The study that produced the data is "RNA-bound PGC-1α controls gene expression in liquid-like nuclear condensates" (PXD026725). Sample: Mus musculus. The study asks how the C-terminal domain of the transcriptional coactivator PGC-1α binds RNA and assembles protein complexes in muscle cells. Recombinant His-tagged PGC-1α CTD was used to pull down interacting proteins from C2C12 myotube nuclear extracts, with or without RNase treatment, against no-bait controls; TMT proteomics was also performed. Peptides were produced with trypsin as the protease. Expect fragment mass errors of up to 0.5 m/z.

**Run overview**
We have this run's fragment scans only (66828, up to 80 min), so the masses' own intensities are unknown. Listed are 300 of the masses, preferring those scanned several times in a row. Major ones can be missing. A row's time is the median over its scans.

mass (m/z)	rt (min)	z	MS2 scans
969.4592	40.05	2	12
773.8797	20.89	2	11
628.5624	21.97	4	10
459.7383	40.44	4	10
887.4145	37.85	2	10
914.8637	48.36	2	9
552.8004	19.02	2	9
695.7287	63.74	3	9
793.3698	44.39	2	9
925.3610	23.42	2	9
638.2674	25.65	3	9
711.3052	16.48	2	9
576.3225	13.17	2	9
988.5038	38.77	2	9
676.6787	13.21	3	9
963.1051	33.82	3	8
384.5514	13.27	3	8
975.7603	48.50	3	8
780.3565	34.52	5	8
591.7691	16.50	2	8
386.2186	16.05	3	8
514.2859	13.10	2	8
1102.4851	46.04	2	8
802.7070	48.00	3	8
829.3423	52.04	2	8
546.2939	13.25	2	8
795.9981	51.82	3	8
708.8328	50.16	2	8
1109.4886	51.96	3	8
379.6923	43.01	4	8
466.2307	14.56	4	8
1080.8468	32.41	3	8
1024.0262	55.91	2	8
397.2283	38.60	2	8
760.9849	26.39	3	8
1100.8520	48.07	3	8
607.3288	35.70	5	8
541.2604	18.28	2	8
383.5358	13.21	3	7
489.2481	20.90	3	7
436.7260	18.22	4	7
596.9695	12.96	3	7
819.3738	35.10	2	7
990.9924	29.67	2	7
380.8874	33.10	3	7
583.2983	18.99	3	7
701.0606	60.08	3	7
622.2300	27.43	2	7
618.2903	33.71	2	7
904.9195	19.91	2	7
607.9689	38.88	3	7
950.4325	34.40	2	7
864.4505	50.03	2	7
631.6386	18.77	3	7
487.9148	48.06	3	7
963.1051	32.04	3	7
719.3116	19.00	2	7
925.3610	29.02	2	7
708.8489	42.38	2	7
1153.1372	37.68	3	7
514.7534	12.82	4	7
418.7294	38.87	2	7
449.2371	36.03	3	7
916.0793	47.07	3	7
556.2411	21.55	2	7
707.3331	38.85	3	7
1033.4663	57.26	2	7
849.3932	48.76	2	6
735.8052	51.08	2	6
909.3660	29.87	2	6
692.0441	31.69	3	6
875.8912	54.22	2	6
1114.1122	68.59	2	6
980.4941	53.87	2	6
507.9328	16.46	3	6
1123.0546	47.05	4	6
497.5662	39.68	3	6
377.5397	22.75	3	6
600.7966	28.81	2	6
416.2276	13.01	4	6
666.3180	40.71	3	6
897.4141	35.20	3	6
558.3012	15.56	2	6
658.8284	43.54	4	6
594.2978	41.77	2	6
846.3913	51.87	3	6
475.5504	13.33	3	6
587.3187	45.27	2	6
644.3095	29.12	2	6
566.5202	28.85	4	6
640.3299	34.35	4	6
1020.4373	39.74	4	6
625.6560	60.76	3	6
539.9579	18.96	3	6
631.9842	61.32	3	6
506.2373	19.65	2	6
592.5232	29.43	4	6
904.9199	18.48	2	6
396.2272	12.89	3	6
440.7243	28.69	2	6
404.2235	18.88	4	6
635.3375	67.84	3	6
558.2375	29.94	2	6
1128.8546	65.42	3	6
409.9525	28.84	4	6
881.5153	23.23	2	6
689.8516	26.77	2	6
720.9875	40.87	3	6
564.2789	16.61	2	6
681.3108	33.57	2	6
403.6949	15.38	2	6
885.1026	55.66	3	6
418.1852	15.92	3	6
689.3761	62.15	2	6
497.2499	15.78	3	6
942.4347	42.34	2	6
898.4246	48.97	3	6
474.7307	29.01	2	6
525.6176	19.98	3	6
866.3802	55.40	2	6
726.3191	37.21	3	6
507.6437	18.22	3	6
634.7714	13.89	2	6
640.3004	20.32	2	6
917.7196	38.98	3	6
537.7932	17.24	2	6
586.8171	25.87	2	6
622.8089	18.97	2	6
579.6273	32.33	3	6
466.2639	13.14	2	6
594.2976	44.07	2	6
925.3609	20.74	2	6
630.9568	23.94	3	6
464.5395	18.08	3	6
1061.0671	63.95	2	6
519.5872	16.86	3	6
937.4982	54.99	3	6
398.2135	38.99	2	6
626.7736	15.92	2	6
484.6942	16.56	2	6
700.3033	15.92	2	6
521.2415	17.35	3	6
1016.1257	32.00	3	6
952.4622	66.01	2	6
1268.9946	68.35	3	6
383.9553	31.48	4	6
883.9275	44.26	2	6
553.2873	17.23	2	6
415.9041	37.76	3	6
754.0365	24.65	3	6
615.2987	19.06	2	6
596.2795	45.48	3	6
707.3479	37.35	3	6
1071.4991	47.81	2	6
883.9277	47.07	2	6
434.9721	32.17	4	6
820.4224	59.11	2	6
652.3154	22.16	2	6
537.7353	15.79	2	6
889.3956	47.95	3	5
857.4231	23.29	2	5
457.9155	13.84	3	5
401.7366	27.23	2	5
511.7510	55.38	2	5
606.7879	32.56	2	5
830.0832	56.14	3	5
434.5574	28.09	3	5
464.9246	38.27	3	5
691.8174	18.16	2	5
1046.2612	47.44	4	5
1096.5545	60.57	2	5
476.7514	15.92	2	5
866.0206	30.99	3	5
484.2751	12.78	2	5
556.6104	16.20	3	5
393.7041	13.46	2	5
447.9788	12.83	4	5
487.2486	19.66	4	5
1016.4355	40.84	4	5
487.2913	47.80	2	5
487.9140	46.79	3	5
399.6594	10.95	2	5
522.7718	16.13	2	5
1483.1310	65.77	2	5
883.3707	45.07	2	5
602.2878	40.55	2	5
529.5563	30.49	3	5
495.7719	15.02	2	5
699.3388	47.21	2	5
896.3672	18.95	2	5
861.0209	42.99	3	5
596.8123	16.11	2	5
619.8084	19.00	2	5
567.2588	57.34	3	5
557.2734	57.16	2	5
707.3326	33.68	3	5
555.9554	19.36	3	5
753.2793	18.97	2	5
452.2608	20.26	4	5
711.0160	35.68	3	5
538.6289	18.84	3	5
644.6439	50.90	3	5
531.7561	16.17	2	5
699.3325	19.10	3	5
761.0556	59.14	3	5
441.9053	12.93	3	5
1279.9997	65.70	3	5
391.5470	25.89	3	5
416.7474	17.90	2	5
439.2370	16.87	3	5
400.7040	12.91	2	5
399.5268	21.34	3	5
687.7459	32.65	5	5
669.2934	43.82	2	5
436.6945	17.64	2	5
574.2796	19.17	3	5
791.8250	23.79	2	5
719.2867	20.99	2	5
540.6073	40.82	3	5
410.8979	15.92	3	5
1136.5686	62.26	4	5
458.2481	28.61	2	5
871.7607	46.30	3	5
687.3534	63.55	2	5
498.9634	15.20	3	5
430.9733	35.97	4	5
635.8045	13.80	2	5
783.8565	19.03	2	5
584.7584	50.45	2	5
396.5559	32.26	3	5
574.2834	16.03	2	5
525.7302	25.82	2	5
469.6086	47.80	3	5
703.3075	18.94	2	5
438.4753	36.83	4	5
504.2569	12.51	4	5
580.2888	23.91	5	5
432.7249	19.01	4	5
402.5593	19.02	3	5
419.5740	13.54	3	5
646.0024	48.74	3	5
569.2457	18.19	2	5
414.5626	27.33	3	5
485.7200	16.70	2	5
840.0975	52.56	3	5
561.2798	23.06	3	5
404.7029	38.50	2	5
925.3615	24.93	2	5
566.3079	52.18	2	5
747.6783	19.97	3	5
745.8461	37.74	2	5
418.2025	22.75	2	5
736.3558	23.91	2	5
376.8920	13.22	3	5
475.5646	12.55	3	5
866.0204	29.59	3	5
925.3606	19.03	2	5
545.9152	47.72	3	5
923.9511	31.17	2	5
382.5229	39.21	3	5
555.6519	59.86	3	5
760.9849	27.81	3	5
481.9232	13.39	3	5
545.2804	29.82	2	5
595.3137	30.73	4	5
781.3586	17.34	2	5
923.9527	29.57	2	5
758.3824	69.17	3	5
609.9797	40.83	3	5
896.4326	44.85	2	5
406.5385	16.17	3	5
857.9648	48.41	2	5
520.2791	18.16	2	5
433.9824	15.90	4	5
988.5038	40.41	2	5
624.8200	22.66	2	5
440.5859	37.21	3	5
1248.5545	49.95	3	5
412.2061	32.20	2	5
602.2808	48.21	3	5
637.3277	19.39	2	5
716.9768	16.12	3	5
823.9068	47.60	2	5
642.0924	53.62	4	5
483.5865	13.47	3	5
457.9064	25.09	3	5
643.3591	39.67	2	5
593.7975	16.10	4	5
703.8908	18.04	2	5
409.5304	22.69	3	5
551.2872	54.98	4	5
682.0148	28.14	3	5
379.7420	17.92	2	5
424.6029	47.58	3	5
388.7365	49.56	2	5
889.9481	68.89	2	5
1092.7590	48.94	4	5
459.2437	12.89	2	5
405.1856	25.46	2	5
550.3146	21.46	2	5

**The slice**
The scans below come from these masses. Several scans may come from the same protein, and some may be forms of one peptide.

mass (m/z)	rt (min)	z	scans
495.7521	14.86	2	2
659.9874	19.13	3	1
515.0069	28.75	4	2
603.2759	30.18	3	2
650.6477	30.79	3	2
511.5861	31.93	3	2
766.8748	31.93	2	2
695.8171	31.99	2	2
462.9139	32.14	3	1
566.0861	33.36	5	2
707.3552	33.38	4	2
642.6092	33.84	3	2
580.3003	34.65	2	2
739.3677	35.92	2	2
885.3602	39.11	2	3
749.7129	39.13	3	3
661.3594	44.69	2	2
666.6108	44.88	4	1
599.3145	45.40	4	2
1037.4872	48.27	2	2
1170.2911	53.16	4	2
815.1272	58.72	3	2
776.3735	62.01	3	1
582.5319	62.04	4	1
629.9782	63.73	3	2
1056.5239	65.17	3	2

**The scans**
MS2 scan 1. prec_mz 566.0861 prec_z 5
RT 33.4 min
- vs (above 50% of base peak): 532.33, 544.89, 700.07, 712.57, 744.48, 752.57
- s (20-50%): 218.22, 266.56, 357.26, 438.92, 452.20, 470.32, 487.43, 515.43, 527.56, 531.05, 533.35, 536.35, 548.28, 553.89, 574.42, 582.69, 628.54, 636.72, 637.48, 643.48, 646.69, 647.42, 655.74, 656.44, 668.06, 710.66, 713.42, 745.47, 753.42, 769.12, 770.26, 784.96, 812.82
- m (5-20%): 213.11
Best hit: EQGHKGQEPDPSLLEQHKQLEAEAK (very likely)
Fragment assignments: {"218.22": "y2", "452.20": "b4", "527.56": "y9^2+", "553.89": "b10^2+", "574.42": "y15^3+", "712.57": "y12^2+", "769.12": "y13^2+", "812.82": "y14^2+"}

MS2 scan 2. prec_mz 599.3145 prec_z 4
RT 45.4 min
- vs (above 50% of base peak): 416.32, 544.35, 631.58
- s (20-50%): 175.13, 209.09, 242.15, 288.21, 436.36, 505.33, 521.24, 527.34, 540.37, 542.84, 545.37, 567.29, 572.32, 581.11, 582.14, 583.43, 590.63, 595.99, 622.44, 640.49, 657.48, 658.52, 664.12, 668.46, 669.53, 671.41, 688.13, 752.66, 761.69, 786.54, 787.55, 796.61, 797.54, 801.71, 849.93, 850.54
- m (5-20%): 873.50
Best hit: EALQQGKTSHQALESELQQLR (very likely)
Fragment assignments: {"175.13": "y1", "288.21": "y2", "416.32": "y3", "527.34": "y4-NH3", "544.35": "y4", "545.37": "y4 isotope", "595.99": "b11-H2O^2+", "640.49": "b12^2+", "657.48": "y5", "688.13": "b13-H2O^2+", "761.69": "b14^2+", "786.54": "y6", "873.50": "y7"}

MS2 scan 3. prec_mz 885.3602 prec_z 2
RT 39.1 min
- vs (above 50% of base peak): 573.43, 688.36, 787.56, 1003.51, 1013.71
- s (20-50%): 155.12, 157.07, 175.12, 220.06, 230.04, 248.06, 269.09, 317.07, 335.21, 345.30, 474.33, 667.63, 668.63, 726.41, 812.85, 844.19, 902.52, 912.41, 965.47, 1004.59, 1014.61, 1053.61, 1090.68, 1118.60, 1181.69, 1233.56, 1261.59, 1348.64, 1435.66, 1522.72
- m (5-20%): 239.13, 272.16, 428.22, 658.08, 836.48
Best hit: C[+57.0215]SSSDDDTDVDVEGLR (near certain)
Fragment assignments: {"157.07": "y1-H2O", "175.12": "y1", "220.06": "a2", "230.04": "b2-H2O", "248.06": "b2", "317.07": "b3-H2O", "335.21": "b3", "345.30": "y3", "474.33": "y4", "573.43": "y5", "688.36": "y6", "787.56": "y7", "902.52": "y8", "1003.51": "y9", "1004.59": "y9 isotope", "1118.60": "y10", "1233.56": "y11", "1348.64": "y12", "1435.66": "y13", "1522.72": "y14"}

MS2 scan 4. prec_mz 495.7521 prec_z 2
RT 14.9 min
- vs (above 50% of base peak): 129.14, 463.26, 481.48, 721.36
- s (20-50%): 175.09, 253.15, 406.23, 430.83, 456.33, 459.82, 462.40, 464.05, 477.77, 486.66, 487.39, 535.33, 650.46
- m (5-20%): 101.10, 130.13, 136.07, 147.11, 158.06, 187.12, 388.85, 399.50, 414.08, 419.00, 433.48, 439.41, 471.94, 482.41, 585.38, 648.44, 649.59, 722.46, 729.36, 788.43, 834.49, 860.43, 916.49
Best hit: LRADESGSR (near certain)
Fragment assignments: {"158.06": "y1-NH3", "175.09": "y1", "253.15": "b2-NH3", "406.23": "y4", "456.33": "b4", "486.66": "p-H2O^2+", "535.33": "y5", "585.38": "b5", "650.46": "y6", "721.36": "y7", "722.46": "y7 isotope", "729.36": "b7", "788.43": "a8", "860.43": "y8-NH3"}

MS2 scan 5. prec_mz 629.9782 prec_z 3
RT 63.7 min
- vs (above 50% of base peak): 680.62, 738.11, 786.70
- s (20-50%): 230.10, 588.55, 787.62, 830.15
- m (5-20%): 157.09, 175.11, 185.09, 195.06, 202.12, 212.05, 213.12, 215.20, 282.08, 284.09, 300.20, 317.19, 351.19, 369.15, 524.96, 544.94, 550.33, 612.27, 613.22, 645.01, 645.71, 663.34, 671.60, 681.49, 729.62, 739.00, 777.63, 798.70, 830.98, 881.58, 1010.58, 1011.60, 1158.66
Best hit: DNSPDALSSWEELLRR (near certain)
Fragment assignments: {"157.09": "y1-H2O", "175.11": "y1", "202.12": "a2", "212.05": "b2-H2O", "213.12": "b2-NH3", "230.10": "b2", "300.20": "b3-NH3", "317.19": "b3", "524.96": "y13^3+", "544.94": "y8^2+", "588.55": "y9^2+", "645.01": "y10^2+", "671.60": "y11-H2O^2+", "680.62": "y11^2+", "738.11": "y12^2+", "777.63": "y13-H2O^2+", "786.70": "y13^2+", "830.15": "y14^2+", "1158.66": "y9-NH3"}

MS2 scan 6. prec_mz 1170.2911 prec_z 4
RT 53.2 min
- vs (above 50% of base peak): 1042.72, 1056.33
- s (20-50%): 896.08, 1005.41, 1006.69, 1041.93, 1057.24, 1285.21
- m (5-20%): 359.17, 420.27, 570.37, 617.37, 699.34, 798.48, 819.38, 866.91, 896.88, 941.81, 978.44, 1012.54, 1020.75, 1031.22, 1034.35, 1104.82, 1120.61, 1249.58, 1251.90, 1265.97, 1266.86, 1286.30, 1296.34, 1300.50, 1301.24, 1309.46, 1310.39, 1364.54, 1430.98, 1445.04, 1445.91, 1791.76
Best hit: no peptide assigned

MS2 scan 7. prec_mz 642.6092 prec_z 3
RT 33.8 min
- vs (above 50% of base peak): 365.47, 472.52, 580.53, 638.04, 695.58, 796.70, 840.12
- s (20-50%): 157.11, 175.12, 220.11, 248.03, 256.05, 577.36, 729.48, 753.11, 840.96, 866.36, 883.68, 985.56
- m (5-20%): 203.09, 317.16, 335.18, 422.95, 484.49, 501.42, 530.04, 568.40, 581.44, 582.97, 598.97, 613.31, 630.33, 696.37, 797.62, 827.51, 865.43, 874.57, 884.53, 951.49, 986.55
Against scan 3, this peptide measures about 156.10 Da heavier. Shared peaks include that scan's b2, b3 and y1. Moved by the same mass: scan 3's y3 to 501.42 (y4 here), y4 to 630.33 (y5 here), y5 to 729.48 (y6 here).
Best hit: C[+57.0215]SSSDDDTDVDVEGLRR (near certain)
Fragment assignments: {"157.11": "y1-H2O", "175.12": "y1", "220.11": "a2", "248.03": "b2", "317.16": "b3-H2O", "335.18": "b3", "365.47": "y6^2+", "422.95": "y7^2+", "472.52": "y8^2+", "501.42": "y4", "530.04": "y9^2+", "580.53": "y10^2+", "613.31": "y5-NH3", "630.33": "y5", "638.04": "y11^2+", "695.58": "y12^2+", "729.48": "y6", "753.11": "y13^2+", "796.70": "y14^2+", "827.51": "y7-NH3", "840.12": "y15^2+", "874.57": "y16-H2O^2+", "883.68": "y16^2+"}

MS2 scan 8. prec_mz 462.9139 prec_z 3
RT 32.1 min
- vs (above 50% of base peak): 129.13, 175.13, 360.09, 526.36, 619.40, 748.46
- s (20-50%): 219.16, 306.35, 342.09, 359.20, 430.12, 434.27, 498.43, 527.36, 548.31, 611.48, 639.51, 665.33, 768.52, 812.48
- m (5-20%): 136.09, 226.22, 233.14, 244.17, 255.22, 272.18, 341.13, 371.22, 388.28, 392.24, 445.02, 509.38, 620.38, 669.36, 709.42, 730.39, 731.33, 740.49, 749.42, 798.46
Best hit: ARLQGLEANC[+57.0215]VR (near certain)
Fragment assignments: {"175.13": "y1", "434.27": "y3", "509.38": "b5-NH3", "526.36": "b5", "527.36": "b5 isotope", "548.31": "y4", "619.40": "y5", "620.38": "y5 isotope", "639.51": "b6", "730.39": "y6-H2O", "748.46": "y6", "749.42": "y6 isotope", "768.52": "b7"}

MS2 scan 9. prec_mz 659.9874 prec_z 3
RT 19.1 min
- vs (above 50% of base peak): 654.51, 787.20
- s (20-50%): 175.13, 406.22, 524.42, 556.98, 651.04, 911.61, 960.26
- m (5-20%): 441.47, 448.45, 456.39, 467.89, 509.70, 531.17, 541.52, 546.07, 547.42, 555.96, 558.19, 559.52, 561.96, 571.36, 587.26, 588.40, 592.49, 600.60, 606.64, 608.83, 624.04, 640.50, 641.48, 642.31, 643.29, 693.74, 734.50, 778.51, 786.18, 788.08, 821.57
Best hit: RKYRPPQGC[+57.0215]SGVADC[+57.0215]AR (very likely)
Fragment assignments: {"175.13": "y1", "406.22": "y3", "448.45": "b3", "592.49": "y5", "693.74": "b12^2+", "787.20": "b14^2+", "911.61": "y16^2+"}

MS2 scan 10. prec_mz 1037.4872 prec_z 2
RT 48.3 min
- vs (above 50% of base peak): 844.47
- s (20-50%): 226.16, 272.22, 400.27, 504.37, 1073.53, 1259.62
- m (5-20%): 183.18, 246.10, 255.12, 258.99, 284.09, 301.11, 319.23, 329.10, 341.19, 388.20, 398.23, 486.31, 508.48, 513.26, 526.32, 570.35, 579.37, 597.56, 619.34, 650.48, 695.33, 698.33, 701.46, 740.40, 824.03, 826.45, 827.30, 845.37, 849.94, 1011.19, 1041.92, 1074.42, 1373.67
Best hit: GVDGVC[+57.0215]LNWGGDPQDGKATK (near certain)
Fragment assignments: {"255.12": "b3-NH3", "272.22": "b3", "301.11": "a4 or y3-H2O", "319.23": "y3", "329.10": "b4", "400.27": "a5", "486.31": "y5-H2O", "504.37": "y5", "570.35": "b6-H2O", "619.34": "y6", "701.46": "b7", "824.03": "y15^2+", "826.45": "y8-H2O", "844.47": "y8", "845.37": "y8 isotope", "1073.53": "y11", "1074.42": "y11 isotope", "1259.62": "y12", "1373.67": "y13"}

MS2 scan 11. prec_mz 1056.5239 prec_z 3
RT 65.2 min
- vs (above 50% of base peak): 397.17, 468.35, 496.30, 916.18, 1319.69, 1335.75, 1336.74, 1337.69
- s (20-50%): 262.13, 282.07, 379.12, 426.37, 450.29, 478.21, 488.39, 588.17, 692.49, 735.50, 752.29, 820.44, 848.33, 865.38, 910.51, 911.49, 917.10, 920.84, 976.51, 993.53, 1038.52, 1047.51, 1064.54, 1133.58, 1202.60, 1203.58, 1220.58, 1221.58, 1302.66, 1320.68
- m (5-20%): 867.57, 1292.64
Best hit: QDEIEHLQASSVPPDSVPSLQSMGFLLDK (very likely)
Fragment assignments: {"262.13": "y2", "488.39": "y4", "692.49": "y6", "752.29": "b6", "865.38": "b7", "867.57": "b16^2+ or y16^2+", "910.51": "y8", "916.18": "y17^2+", "976.51": "b8-NH3", "993.53": "b8", "1038.52": "y9", "1047.51": "b9-NH3", "1064.54": "b9", "1133.58": "b10-H2O", "1220.58": "b11-H2O or y11-H2O", "1319.69": "b12-H2O", "1320.68": "b12-H2O isotope", "1335.75": "y12", "1336.74": "y12 isotope"}

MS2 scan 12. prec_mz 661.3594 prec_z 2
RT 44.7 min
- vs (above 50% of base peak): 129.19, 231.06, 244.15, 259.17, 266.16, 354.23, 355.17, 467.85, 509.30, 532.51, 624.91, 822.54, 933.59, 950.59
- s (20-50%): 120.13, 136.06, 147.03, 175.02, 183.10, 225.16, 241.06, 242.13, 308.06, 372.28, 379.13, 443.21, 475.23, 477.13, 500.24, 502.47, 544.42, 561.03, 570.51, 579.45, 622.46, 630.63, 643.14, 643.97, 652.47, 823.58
Best hit: EELQSLLHQPK (near certain)
Fragment assignments: {"129.19": "y1-H2O", "147.03": "y1", "231.06": "a2", "244.15": "y2", "259.17": "b2", "354.23": "b3-H2O or y3-H2O", "372.28": "y3", "500.24": "b4", "509.30": "y4", "532.51": "y9^2+", "622.46": "y5", "652.47": "p-H2O^2+", "822.54": "y7", "823.58": "y7 isotope", "950.59": "y8"}

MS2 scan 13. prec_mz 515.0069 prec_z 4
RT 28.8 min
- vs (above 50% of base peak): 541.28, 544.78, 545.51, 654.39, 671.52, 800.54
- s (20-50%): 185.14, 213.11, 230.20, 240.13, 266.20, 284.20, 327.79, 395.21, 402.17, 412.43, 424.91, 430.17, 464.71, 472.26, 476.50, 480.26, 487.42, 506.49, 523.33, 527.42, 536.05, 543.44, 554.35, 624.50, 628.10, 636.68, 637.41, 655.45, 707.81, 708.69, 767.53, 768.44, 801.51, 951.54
Best hit: EQGHKGQEPDPSLLEQHK (near certain)
Fragment assignments: {"230.20": "a2", "240.13": "b2-H2O", "266.20": "y2-H2O", "284.20": "y2", "327.79": "y5^2+", "402.17": "b11^3+", "412.43": "y3", "476.50": "y8^2+", "487.42": "b9-H2O^2+ or y13-H2O^3+", "506.49": "b14^3+", "523.33": "y4-H2O", "536.05": "y14^3+", "541.28": "y4", "654.39": "y5", "655.45": "y5 isotope", "767.53": "y6", "768.44": "y6 isotope", "951.54": "y8"}

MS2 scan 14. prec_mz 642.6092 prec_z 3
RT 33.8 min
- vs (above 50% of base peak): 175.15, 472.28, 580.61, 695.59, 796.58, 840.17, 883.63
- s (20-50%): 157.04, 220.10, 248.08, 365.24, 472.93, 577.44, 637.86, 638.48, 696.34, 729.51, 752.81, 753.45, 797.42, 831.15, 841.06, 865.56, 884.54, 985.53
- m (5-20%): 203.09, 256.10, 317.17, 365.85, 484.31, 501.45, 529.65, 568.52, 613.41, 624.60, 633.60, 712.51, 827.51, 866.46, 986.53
The same precursor as scan 7 and at about the same time. The peaks in common include that scan's y9^2+, y10^2+, y11^2+, y12^2+, y13^2+, y14^2+, y15^2+ and y16^2+.
Best hit: C[+57.0215]SSSDDDTDVDVEGLRR (near certain)
Fragment assignments: {"157.04": "y1-H2O", "175.15": "y1", "220.10": "a2", "248.08": "b2", "317.17": "b3-H2O", "365.24": "y6^2+", "472.28": "y8^2+", "484.31": "y4-NH3", "501.45": "y4", "529.65": "y9^2+", "580.61": "y10^2+", "613.41": "y5-NH3", "637.86": "y11^2+", "695.59": "y12^2+", "712.51": "y6-NH3", "729.51": "y6", "752.81": "y13^2+", "796.58": "y14^2+", "827.51": "y7-NH3", "840.17": "y15^2+", "883.63": "y16^2+"}

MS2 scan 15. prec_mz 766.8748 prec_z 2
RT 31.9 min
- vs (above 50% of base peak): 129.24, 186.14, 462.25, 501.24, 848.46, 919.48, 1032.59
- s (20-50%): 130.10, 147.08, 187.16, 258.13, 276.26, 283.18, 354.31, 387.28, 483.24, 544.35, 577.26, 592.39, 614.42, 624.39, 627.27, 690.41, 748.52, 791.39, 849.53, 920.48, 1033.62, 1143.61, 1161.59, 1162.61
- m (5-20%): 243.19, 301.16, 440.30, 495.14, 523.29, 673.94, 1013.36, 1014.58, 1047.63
Best hit: ADGKELAGTLDGEEK (near certain)
Fragment assignments: {"147.08": "y1", "258.13": "y2-H2O", "276.26": "y2", "354.31": "b4-H2O", "387.28": "y3-H2O or y7-H2O^2+", "462.25": "y4", "483.24": "b5-H2O", "501.24": "b5", "577.26": "y5", "614.42": "b6", "673.94": "y13^2+", "690.41": "y6", "791.39": "y7", "848.46": "y8", "849.53": "y8 isotope", "919.48": "y9", "920.48": "y9 isotope", "1032.59": "y10", "1033.62": "y10 isotope", "1161.59": "y11", "1162.61": "y11 isotope"}

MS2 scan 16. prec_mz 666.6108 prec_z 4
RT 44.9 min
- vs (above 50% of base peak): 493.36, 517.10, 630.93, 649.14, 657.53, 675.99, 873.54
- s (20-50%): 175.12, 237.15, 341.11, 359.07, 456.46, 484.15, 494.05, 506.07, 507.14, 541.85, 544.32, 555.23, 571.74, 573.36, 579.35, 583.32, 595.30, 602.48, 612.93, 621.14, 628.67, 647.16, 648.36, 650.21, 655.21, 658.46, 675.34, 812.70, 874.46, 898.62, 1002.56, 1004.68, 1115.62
Compared with scan 2, this peptide measures about 269.19 Da heavier. The peaks in common include scan 2's y1, y4, y5 and y7.
Best hit: LREALQQGKTSHQALESELQQLR (very likely)
Fragment assignments: {"175.12": "y1", "493.36": "b13^3+", "517.10": "b14^3+", "544.32": "y4", "583.32": "b5", "657.53": "y5", "675.34": "b12^2+", "873.54": "y7", "874.46": "y7 isotope", "1002.56": "y8", "1115.62": "y9"}

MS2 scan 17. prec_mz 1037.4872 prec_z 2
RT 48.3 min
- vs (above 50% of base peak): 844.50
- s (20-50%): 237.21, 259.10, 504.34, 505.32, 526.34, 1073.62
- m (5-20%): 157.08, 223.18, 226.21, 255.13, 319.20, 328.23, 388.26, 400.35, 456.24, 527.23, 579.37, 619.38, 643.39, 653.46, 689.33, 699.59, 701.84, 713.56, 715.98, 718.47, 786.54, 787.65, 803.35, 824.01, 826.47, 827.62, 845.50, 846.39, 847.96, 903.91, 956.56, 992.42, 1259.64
Same precursor as scan 10 and at about the same time. The peaks in common include that scan's y3, y5, y6, y8, y11, y12 and y15^2+.
Best hit: GVDGVC[+57.0215]LNWGGDPQDGKATK (very likely)
Fragment assignments: {"157.08": "b2", "255.13": "b3-NH3", "319.20": "y3", "400.35": "a5", "504.34": "y5", "619.38": "y6", "824.01": "y15^2+", "826.47": "y8-H2O", "844.50": "y8", "845.50": "y8 isotope", "1073.62": "y11", "1259.64": "y12"}

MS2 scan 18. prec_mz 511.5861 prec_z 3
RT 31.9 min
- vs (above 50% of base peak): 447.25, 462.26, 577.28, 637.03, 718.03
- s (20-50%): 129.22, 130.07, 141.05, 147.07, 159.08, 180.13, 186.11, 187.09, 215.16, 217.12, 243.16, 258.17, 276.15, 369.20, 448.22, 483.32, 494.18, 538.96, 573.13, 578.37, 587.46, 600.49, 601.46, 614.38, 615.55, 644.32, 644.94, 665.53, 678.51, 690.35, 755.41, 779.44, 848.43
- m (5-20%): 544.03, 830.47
Same neutral mass as scan 15, in a different charge state and at about the same time. Recurring here: scan 15's b6, y1, y2, y4, y5, y6 and y8.
Best hit: ADGKELAGTLDGEEK (near certain)
Fragment assignments: {"129.22": "y1-H2O", "147.07": "y1", "159.08": "a2", "187.09": "b2", "276.15": "y2", "462.26": "y4", "577.28": "y5", "578.37": "y5 isotope", "614.38": "b6", "690.35": "y6", "848.43": "y8"}

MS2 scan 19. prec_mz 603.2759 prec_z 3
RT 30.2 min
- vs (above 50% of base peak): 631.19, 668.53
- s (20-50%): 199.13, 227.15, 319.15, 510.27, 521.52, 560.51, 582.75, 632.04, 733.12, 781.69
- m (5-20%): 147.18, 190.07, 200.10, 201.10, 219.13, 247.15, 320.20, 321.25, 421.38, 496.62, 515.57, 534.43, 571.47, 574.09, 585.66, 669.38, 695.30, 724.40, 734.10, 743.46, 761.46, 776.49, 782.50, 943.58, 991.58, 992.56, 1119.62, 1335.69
Best hit: MDPESEGASQALRDSSK (near certain)
Fragment assignments: {"147.18": "y1", "219.13": "a2", "247.15": "b2", "321.25": "y3", "496.62": "y9^2+", "521.52": "y15^3+", "560.51": "y11^2+", "668.53": "y13^2+", "733.12": "y14^2+", "776.49": "y7", "781.69": "y15^2+", "991.58": "y9", "992.56": "y9 isotope", "1119.62": "y11", "1335.69": "y13"}

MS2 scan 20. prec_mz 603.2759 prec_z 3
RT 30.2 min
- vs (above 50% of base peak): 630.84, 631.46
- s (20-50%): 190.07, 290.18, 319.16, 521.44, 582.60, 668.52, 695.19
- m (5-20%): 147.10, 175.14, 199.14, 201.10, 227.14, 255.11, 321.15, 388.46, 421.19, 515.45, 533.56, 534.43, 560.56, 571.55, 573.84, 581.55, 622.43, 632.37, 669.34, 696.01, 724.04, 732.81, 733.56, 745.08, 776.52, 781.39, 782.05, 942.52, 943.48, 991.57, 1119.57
Same precursor as scan 19 and at about the same time. The peaks in common include scan 19's y7, y9, y11, y11^2+, y13^2+, y14^2+, y15^2+ and y15^3+.
Best hit: MDPESEGASQALRDSSK (near certain)
Fragment assignments: {"147.10": "y1", "321.15": "y3", "515.45": "y15-H2O^3+", "521.44": "y15^3+", "560.56": "y11^2+", "668.52": "y13^2+", "724.04": "y14-H2O^2+", "732.81": "y14^2+", "776.52": "y7", "781.39": "y15^2+", "991.57": "y9", "1119.57": "y11"}

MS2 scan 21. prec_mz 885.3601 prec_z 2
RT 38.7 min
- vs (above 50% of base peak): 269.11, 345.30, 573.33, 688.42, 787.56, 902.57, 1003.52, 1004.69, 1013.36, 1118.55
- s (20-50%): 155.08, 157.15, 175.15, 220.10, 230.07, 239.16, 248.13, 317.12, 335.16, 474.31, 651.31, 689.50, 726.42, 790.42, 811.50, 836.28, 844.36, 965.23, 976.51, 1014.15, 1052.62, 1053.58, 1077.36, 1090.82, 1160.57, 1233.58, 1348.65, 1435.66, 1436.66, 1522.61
Same precursor as scan 3 and at about the same time. Recurring here: that scan's y7, y8, y9, y10, y11, y12, y13 and y14.
Best hit: C[+57.0215]SSSDDDTDVDVEGLR (near certain)
Fragment assignments: {"157.15": "y1-H2O", "175.15": "y1", "220.10": "a2", "230.07": "b2-H2O", "248.13": "b2", "317.12": "b3-H2O", "335.16": "b3", "345.30": "y3", "474.31": "y4", "573.33": "y5", "688.42": "y6", "689.50": "y6 isotope", "787.56": "y7", "902.57": "y8", "1003.52": "y9", "1004.69": "y9 isotope", "1118.55": "y10", "1233.58": "y11", "1348.65": "y12", "1435.66": "y13", "1436.66": "y13 isotope", "1522.61": "y14"}

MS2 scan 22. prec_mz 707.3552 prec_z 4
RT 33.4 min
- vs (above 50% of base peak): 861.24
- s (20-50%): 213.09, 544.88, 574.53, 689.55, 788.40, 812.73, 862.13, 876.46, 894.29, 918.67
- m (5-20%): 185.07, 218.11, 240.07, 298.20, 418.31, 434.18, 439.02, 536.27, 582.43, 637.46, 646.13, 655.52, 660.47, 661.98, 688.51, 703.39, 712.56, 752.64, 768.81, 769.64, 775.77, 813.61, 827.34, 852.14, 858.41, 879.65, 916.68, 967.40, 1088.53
Same neutral mass as scan 1, at another charge and at about the same time. The peaks in common include scan 1's y2, y12^2+, y13^2+, y14^2+ and y15^3+.
Best hit: EQGHKGQEPDPSLLEQHKQLEAEAK (near certain)
Fragment assignments: {"218.11": "y2", "240.07": "b2-H2O", "418.31": "y4", "434.18": "b4-H2O", "544.88": "b10-H2O^2+", "574.53": "y15^3+", "646.13": "b12^2+", "660.47": "y6", "712.56": "y12^2+", "768.81": "y13^2+", "788.40": "y7", "812.73": "y14^2+", "852.14": "y15-H2O^2+", "861.24": "y15^2+", "876.46": "b8-H2O", "894.29": "b8 or b24^3+", "916.68": "y8", "918.67": "y16^2+", "967.40": "y17^2+", "1088.53": "b10-H2O"}

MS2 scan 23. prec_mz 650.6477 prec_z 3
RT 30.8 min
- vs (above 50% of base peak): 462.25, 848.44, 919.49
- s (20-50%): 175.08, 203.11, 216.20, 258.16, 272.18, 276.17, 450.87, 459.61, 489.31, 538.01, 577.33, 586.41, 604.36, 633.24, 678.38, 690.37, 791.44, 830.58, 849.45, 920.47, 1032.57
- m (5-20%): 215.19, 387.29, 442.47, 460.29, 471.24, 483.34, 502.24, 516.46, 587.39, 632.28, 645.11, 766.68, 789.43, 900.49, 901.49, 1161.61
Relative to scan 18, this peptide measures about 417.18 Da heavier. Shared peaks include that scan's y2, y4, y5, y6 and y8. Shifted by that mass: that scan's b2 to 604.36 (b6 here).
Best hit: DSSKADGKELAGTLDGEEK (near certain)
Fragment assignments: {"175.08": "a2", "203.11": "b2", "258.16": "y2-H2O", "272.18": "b3-H2O", "276.17": "y2", "450.87": "b9-H2O^2+", "459.61": "b9^2+", "462.25": "y4", "471.24": "b5-H2O", "489.31": "b5", "516.46": "b10^2+", "577.33": "y5", "604.36": "b6", "678.38": "b14-H2O^2+", "690.37": "y6", "789.43": "b8", "791.44": "y7", "848.44": "y8", "849.45": "y8 isotope", "900.49": "b9-H2O", "901.49": "y9-H2O or b9-NH3", "919.49": "y9", "920.47": "y9 isotope", "1032.57": "y10", "1161.61": "y11"}

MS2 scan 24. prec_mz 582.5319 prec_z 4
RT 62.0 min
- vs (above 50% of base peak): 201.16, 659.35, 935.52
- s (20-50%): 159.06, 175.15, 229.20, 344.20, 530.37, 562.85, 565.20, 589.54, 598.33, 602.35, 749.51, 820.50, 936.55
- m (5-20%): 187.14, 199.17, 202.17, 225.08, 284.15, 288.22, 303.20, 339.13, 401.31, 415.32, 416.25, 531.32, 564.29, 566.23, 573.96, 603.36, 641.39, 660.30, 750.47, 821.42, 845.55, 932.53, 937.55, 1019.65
Best hit: HSWGKDNSPDALSSWEELLR (near certain)
Fragment assignments: {"159.06": "imm(W)", "175.15": "y1", "201.16": "y3^2+", "225.08": "b2", "288.22": "y2", "401.31": "y3", "530.37": "y4", "562.85": "b10^2+", "598.33": "b11^2+", "602.35": "y10^2+", "641.39": "y5-H2O", "659.35": "y5", "660.30": "y5 isotope", "845.55": "y6", "932.53": "y7", "1019.65": "y8"}

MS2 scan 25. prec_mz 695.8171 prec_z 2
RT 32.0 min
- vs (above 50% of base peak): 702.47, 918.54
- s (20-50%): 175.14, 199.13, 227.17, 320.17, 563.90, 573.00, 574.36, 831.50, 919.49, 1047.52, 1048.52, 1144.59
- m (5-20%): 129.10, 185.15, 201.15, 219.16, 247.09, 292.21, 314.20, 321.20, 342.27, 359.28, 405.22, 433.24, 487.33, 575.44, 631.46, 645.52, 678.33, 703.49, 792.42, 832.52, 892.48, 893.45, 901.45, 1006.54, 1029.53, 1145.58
Against scan 19, the neutral mass is about 417.19 Da lighter. Recurring here: that scan's b2. Moved by the same mass, divided by the ion's charge: scan 19's y7 to 359.28 (y3 here), y9 to 574.36 (y5 here), y11 to 702.47 (y7 here), y13 to 918.54 (y9 here), y15^2+ to 573.00 (y11^2+ here).
Best hit: MDPESEGASQALR (near certain)
Fragment assignments: {"175.14": "y1", "219.16": "a2", "247.09": "b2", "314.20": "y6-H2O^2+", "342.27": "y3-NH3", "359.28": "y3", "487.33": "y4", "563.90": "y11-H2O^2+", "573.00": "y11^2+", "574.36": "y5", "575.44": "y5 isotope", "645.52": "y6", "702.47": "y7", "703.49": "y7 isotope", "831.50": "y8", "832.52": "y8 isotope", "901.45": "y9-NH3", "918.54": "y9", "919.49": "y9 isotope", "1029.53": "y10-H2O", "1047.52": "y10", "1048.52": "y10 isotope", "1144.59": "y11", "1145.58": "y11 isotope"}

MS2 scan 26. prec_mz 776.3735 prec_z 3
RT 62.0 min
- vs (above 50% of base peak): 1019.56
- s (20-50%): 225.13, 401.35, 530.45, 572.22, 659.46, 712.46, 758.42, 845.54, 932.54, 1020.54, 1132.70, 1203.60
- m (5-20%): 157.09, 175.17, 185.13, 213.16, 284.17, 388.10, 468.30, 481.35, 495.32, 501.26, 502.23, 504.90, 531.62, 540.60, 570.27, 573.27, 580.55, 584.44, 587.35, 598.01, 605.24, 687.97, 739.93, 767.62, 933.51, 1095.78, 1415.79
Same neutral mass as scan 24, in a different charge state and at about the same time. The peaks in common include scan 24's b2, y1, y3, y4, y5, y6, y7 and y8.
Best hit: HSWGKDNSPDALSSWEELLR (near certain)
Fragment assignments: {"157.09": "y1-H2O", "175.17": "y1", "225.13": "b2", "401.35": "y3", "468.30": "b4", "495.32": "b14^3+", "530.45": "y4", "659.46": "y5", "845.54": "y6", "932.54": "y7", "933.51": "y7 isotope", "1019.56": "y8", "1095.78": "y19^2+", "1132.70": "y9", "1203.60": "y10", "1415.79": "y12"}

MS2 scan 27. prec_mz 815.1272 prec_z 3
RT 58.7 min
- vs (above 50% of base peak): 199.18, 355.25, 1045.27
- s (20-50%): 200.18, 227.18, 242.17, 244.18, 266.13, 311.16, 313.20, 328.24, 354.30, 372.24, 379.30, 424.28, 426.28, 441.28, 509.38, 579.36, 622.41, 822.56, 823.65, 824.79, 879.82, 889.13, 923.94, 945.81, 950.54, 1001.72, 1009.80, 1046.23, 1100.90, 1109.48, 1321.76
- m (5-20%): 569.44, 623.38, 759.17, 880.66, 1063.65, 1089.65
Compared with scan 12, the neutral mass is about 1121.66 Da heavier. The peaks in common include scan 12's y2, y3, y4, y5, y7 and y8.
Best hit: LLQAQLQAQKEELQSLLHQPK (near certain)
Fragment assignments: {"199.18": "a2", "227.18": "b2", "244.18": "y2", "354.30": "y3-H2O", "355.25": "b3", "372.24": "y3", "426.28": "b4", "441.28": "y11^3+", "509.38": "y4", "622.41": "y5", "822.56": "y7", "824.79": "y14^2+", "889.13": "y15^2+", "945.81": "y16^2+", "950.54": "y8", "1009.80": "y17^2+", "1045.27": "y18^2+", "1063.65": "y9", "1100.90": "b19^2+", "1109.48": "y19^2+", "1321.76": "y11"}

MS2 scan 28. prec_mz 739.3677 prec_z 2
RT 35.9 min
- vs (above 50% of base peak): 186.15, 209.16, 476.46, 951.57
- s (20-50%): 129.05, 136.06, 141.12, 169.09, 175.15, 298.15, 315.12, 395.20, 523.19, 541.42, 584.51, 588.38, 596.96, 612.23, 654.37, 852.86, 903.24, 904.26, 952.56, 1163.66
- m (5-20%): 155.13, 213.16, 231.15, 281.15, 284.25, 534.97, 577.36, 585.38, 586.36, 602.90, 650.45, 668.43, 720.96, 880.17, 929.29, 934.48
Against scan 13, the neutral mass is about 579.28 Da lighter. Shared peaks include that scan's y2, y4, y5, y8 and y8^2+.
Best hit: GQEPDPSLLEQHK (near certain)
Fragment assignments: {"129.05": "y1-H2O", "169.09": "b2-NH3", "186.15": "b2", "284.25": "y2", "298.15": "b3-NH3", "315.12": "b3", "395.20": "b4-NH3", "476.46": "y8^2+", "541.42": "y4", "654.37": "y5", "934.48": "y8-NH3", "951.57": "y8", "952.56": "y8 isotope", "1163.66": "y10"}

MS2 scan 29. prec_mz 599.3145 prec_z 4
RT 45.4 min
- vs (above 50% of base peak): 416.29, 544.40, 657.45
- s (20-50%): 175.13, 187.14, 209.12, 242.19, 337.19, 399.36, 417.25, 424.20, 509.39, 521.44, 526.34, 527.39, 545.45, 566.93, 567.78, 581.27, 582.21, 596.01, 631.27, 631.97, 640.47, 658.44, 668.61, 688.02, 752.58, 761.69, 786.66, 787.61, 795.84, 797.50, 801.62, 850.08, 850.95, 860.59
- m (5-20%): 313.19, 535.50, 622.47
Same precursor as scan 2 and at about the same time. The peaks in common include scan 2's b12^2+, b14^2+, y1, y3, y4, y5 and y6.
Best hit: EALQQGKTSHQALESELQQLR (very likely)
Fragment assignments: {"175.13": "y1", "399.36": "y3-NH3", "416.29": "y3", "417.25": "y3 isotope", "424.20": "b4-H2O", "526.34": "y4-H2O", "544.40": "y4", "545.45": "y4 isotope", "596.01": "b11-H2O^2+", "640.47": "b12^2+", "657.45": "y5", "658.44": "y5 isotope", "688.02": "b13-H2O^2+", "752.58": "b14-H2O^2+", "761.69": "b14^2+", "786.66": "y6", "787.61": "y6 isotope", "860.59": "b16-H2O^2+"}

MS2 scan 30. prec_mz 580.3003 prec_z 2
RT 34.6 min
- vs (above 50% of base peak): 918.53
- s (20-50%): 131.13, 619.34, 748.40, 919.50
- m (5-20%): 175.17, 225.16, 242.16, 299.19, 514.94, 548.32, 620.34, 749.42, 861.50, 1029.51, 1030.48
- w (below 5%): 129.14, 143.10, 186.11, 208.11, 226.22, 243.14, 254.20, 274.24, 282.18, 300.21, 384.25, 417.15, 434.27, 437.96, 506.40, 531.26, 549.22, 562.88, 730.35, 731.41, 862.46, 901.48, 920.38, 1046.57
Relative to scan 8, the neutral mass is about 227.13 Da lighter. The peaks in common include that scan's y1, y3, y4, y5 and y6. Moved by the same mass: that scan's b5 to 299.19 (b3 here).
Best hit: LQGLEANC[+57.0215]VR (near certain)
Fragment assignments: {"175.17": "y1", "225.16": "b2-NH3", "242.16": "b2", "274.24": "y2", "282.18": "b3-NH3", "299.19": "b3", "384.25": "a4", "417.15": "y3-NH3", "434.27": "y3", "514.94": "y9-H2O^2+", "531.26": "y4-NH3", "548.32": "y4", "549.22": "y4 isotope", "619.34": "y5", "620.34": "y5 isotope", "730.35": "y6-H2O", "731.41": "y6-NH3", "748.40": "y6", "749.42": "y6 isotope", "861.50": "y7", "862.46": "y7 isotope", "901.48": "y8-NH3", "918.53": "y8", "919.50": "y8 isotope", "1029.51": "y9-NH3", "1030.48": "y9-NH3 isotope", "1046.57": "y9"}

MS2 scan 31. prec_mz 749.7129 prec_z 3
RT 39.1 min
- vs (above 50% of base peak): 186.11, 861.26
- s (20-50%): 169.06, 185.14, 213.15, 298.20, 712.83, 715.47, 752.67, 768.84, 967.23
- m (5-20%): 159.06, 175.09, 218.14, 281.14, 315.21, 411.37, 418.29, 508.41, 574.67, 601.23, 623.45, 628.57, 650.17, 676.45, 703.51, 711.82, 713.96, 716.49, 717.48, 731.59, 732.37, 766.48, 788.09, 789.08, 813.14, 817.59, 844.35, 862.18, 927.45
Compared with scan 22, this peptide measures about 579.27 Da lighter. Recurring here: that scan's y2, y4, y12^2+, y13^2+, y15^2+ and y17^2+.
Best hit: GQEPDPSLLEQHKQLEAEAK (very likely)
Fragment assignments: {"169.06": "b2-NH3", "186.11": "b2", "218.14": "y2", "298.20": "b3-NH3", "315.21": "b3", "418.29": "y4", "703.51": "y12-H2O^2+", "712.83": "y12^2+", "768.84": "y13^2+", "861.26": "y15^2+", "967.23": "y17^2+"}

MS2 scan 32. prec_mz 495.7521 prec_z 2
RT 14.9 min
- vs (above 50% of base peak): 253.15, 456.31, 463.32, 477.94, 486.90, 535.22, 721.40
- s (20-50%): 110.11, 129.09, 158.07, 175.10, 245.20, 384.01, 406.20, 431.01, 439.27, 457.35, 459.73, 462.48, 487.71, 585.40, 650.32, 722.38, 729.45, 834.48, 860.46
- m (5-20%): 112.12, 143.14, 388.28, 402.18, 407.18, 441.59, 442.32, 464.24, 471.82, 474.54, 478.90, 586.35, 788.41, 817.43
The same precursor as scan 4 and at about the same time. The peaks in common include that scan's b4, b5, b7, y1, y4, y5, y6 and y7.
Best hit: LRADESGSR (near certain)
Fragment assignments: {"158.07": "y1-NH3", "175.10": "y1", "245.20": "y2-NH3", "253.15": "b2-NH3", "388.28": "y4-H2O", "406.20": "y4", "439.27": "b4-NH3 or y8^2+", "456.31": "b4", "457.35": "b4 isotope", "486.90": "p-H2O^2+", "535.22": "y5", "585.40": "b5", "586.35": "b5 isotope", "650.32": "y6", "721.40": "y7", "722.38": "y7 isotope", "729.45": "b7", "788.41": "a8"}

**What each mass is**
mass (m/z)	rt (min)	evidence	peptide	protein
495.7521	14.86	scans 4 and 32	LRADESGSR	Pbxip1
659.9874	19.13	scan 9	RKYRPPQGC[+57.0215]SGVADC[+57.0215]AR	Pbxip1
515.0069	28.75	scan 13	EQGHKGQEPDPSLLEQHK	Pbxip1
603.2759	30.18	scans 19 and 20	MDPESEGASQALRDSSK	Pbxip1
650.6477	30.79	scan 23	DSSKADGKELAGTLDGEEK	Pbxip1
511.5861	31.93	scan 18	ADGKELAGTLDGEEK	Pbxip1
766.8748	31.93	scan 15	ADGKELAGTLDGEEK	Pbxip1
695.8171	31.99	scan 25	MDPESEGASQALR	Pbxip1
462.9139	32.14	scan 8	ARLQGLEANC[+57.0215]VR	Pbxip1
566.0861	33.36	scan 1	EQGHKGQEPDPSLLEQHKQLEAEAK	Pbxip1
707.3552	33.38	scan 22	EQGHKGQEPDPSLLEQHKQLEAEAK	Pbxip1
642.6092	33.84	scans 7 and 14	C[+57.0215]SSSDDDTDVDVEGLRR	Pbxip1
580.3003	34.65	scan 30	LQGLEANC[+57.0215]VR	Pbxip1
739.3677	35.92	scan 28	GQEPDPSLLEQHK	Pbxip1
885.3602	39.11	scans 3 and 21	C[+57.0215]SSSDDDTDVDVEGLR	Pbxip1
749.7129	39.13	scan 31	GQEPDPSLLEQHKQLEAEAK	Pbxip1
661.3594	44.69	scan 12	EELQSLLHQPK	Pbxip1
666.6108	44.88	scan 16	LREALQQGKTSHQALESELQQLR	Pbxip1
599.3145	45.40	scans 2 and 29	EALQQGKTSHQALESELQQLR	Pbxip1
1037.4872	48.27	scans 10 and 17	GVDGVC[+57.0215]LNWGGDPQDGKATK	Pbxip1
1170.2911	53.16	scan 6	unlabelled	-
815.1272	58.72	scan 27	LLQAQLQAQKEELQSLLHQPK	Pbxip1
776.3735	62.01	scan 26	HSWGKDNSPDALSSWEELLR	Pbxip1
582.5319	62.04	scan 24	HSWGKDNSPDALSSWEELLR	Pbxip1
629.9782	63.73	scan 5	DNSPDALSSWEELLRR	Pbxip1
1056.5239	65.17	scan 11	QDEIEHLQASSVPPDSVPSLQSMGFLLDK	Pbxip1

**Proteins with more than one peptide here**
- Scans 1, 2, 3, 4, 5, 7, 8, 9, 10, 11, 12, 13, 14, 15, 16, 17, 18, 19, 20, 21, 22, 23, 24, 25, 26, 27, 28, 29, 30, 31 and 32: 22 peptides of Pre-B-cell leukemia transcription factor-interacting protein 1 (Pbxip1, Q3TVI8). These scans cover residues 30-61, 141-157, 246-274, 284-304, 313-392, 522-530 and 556-592 of its 727 residues.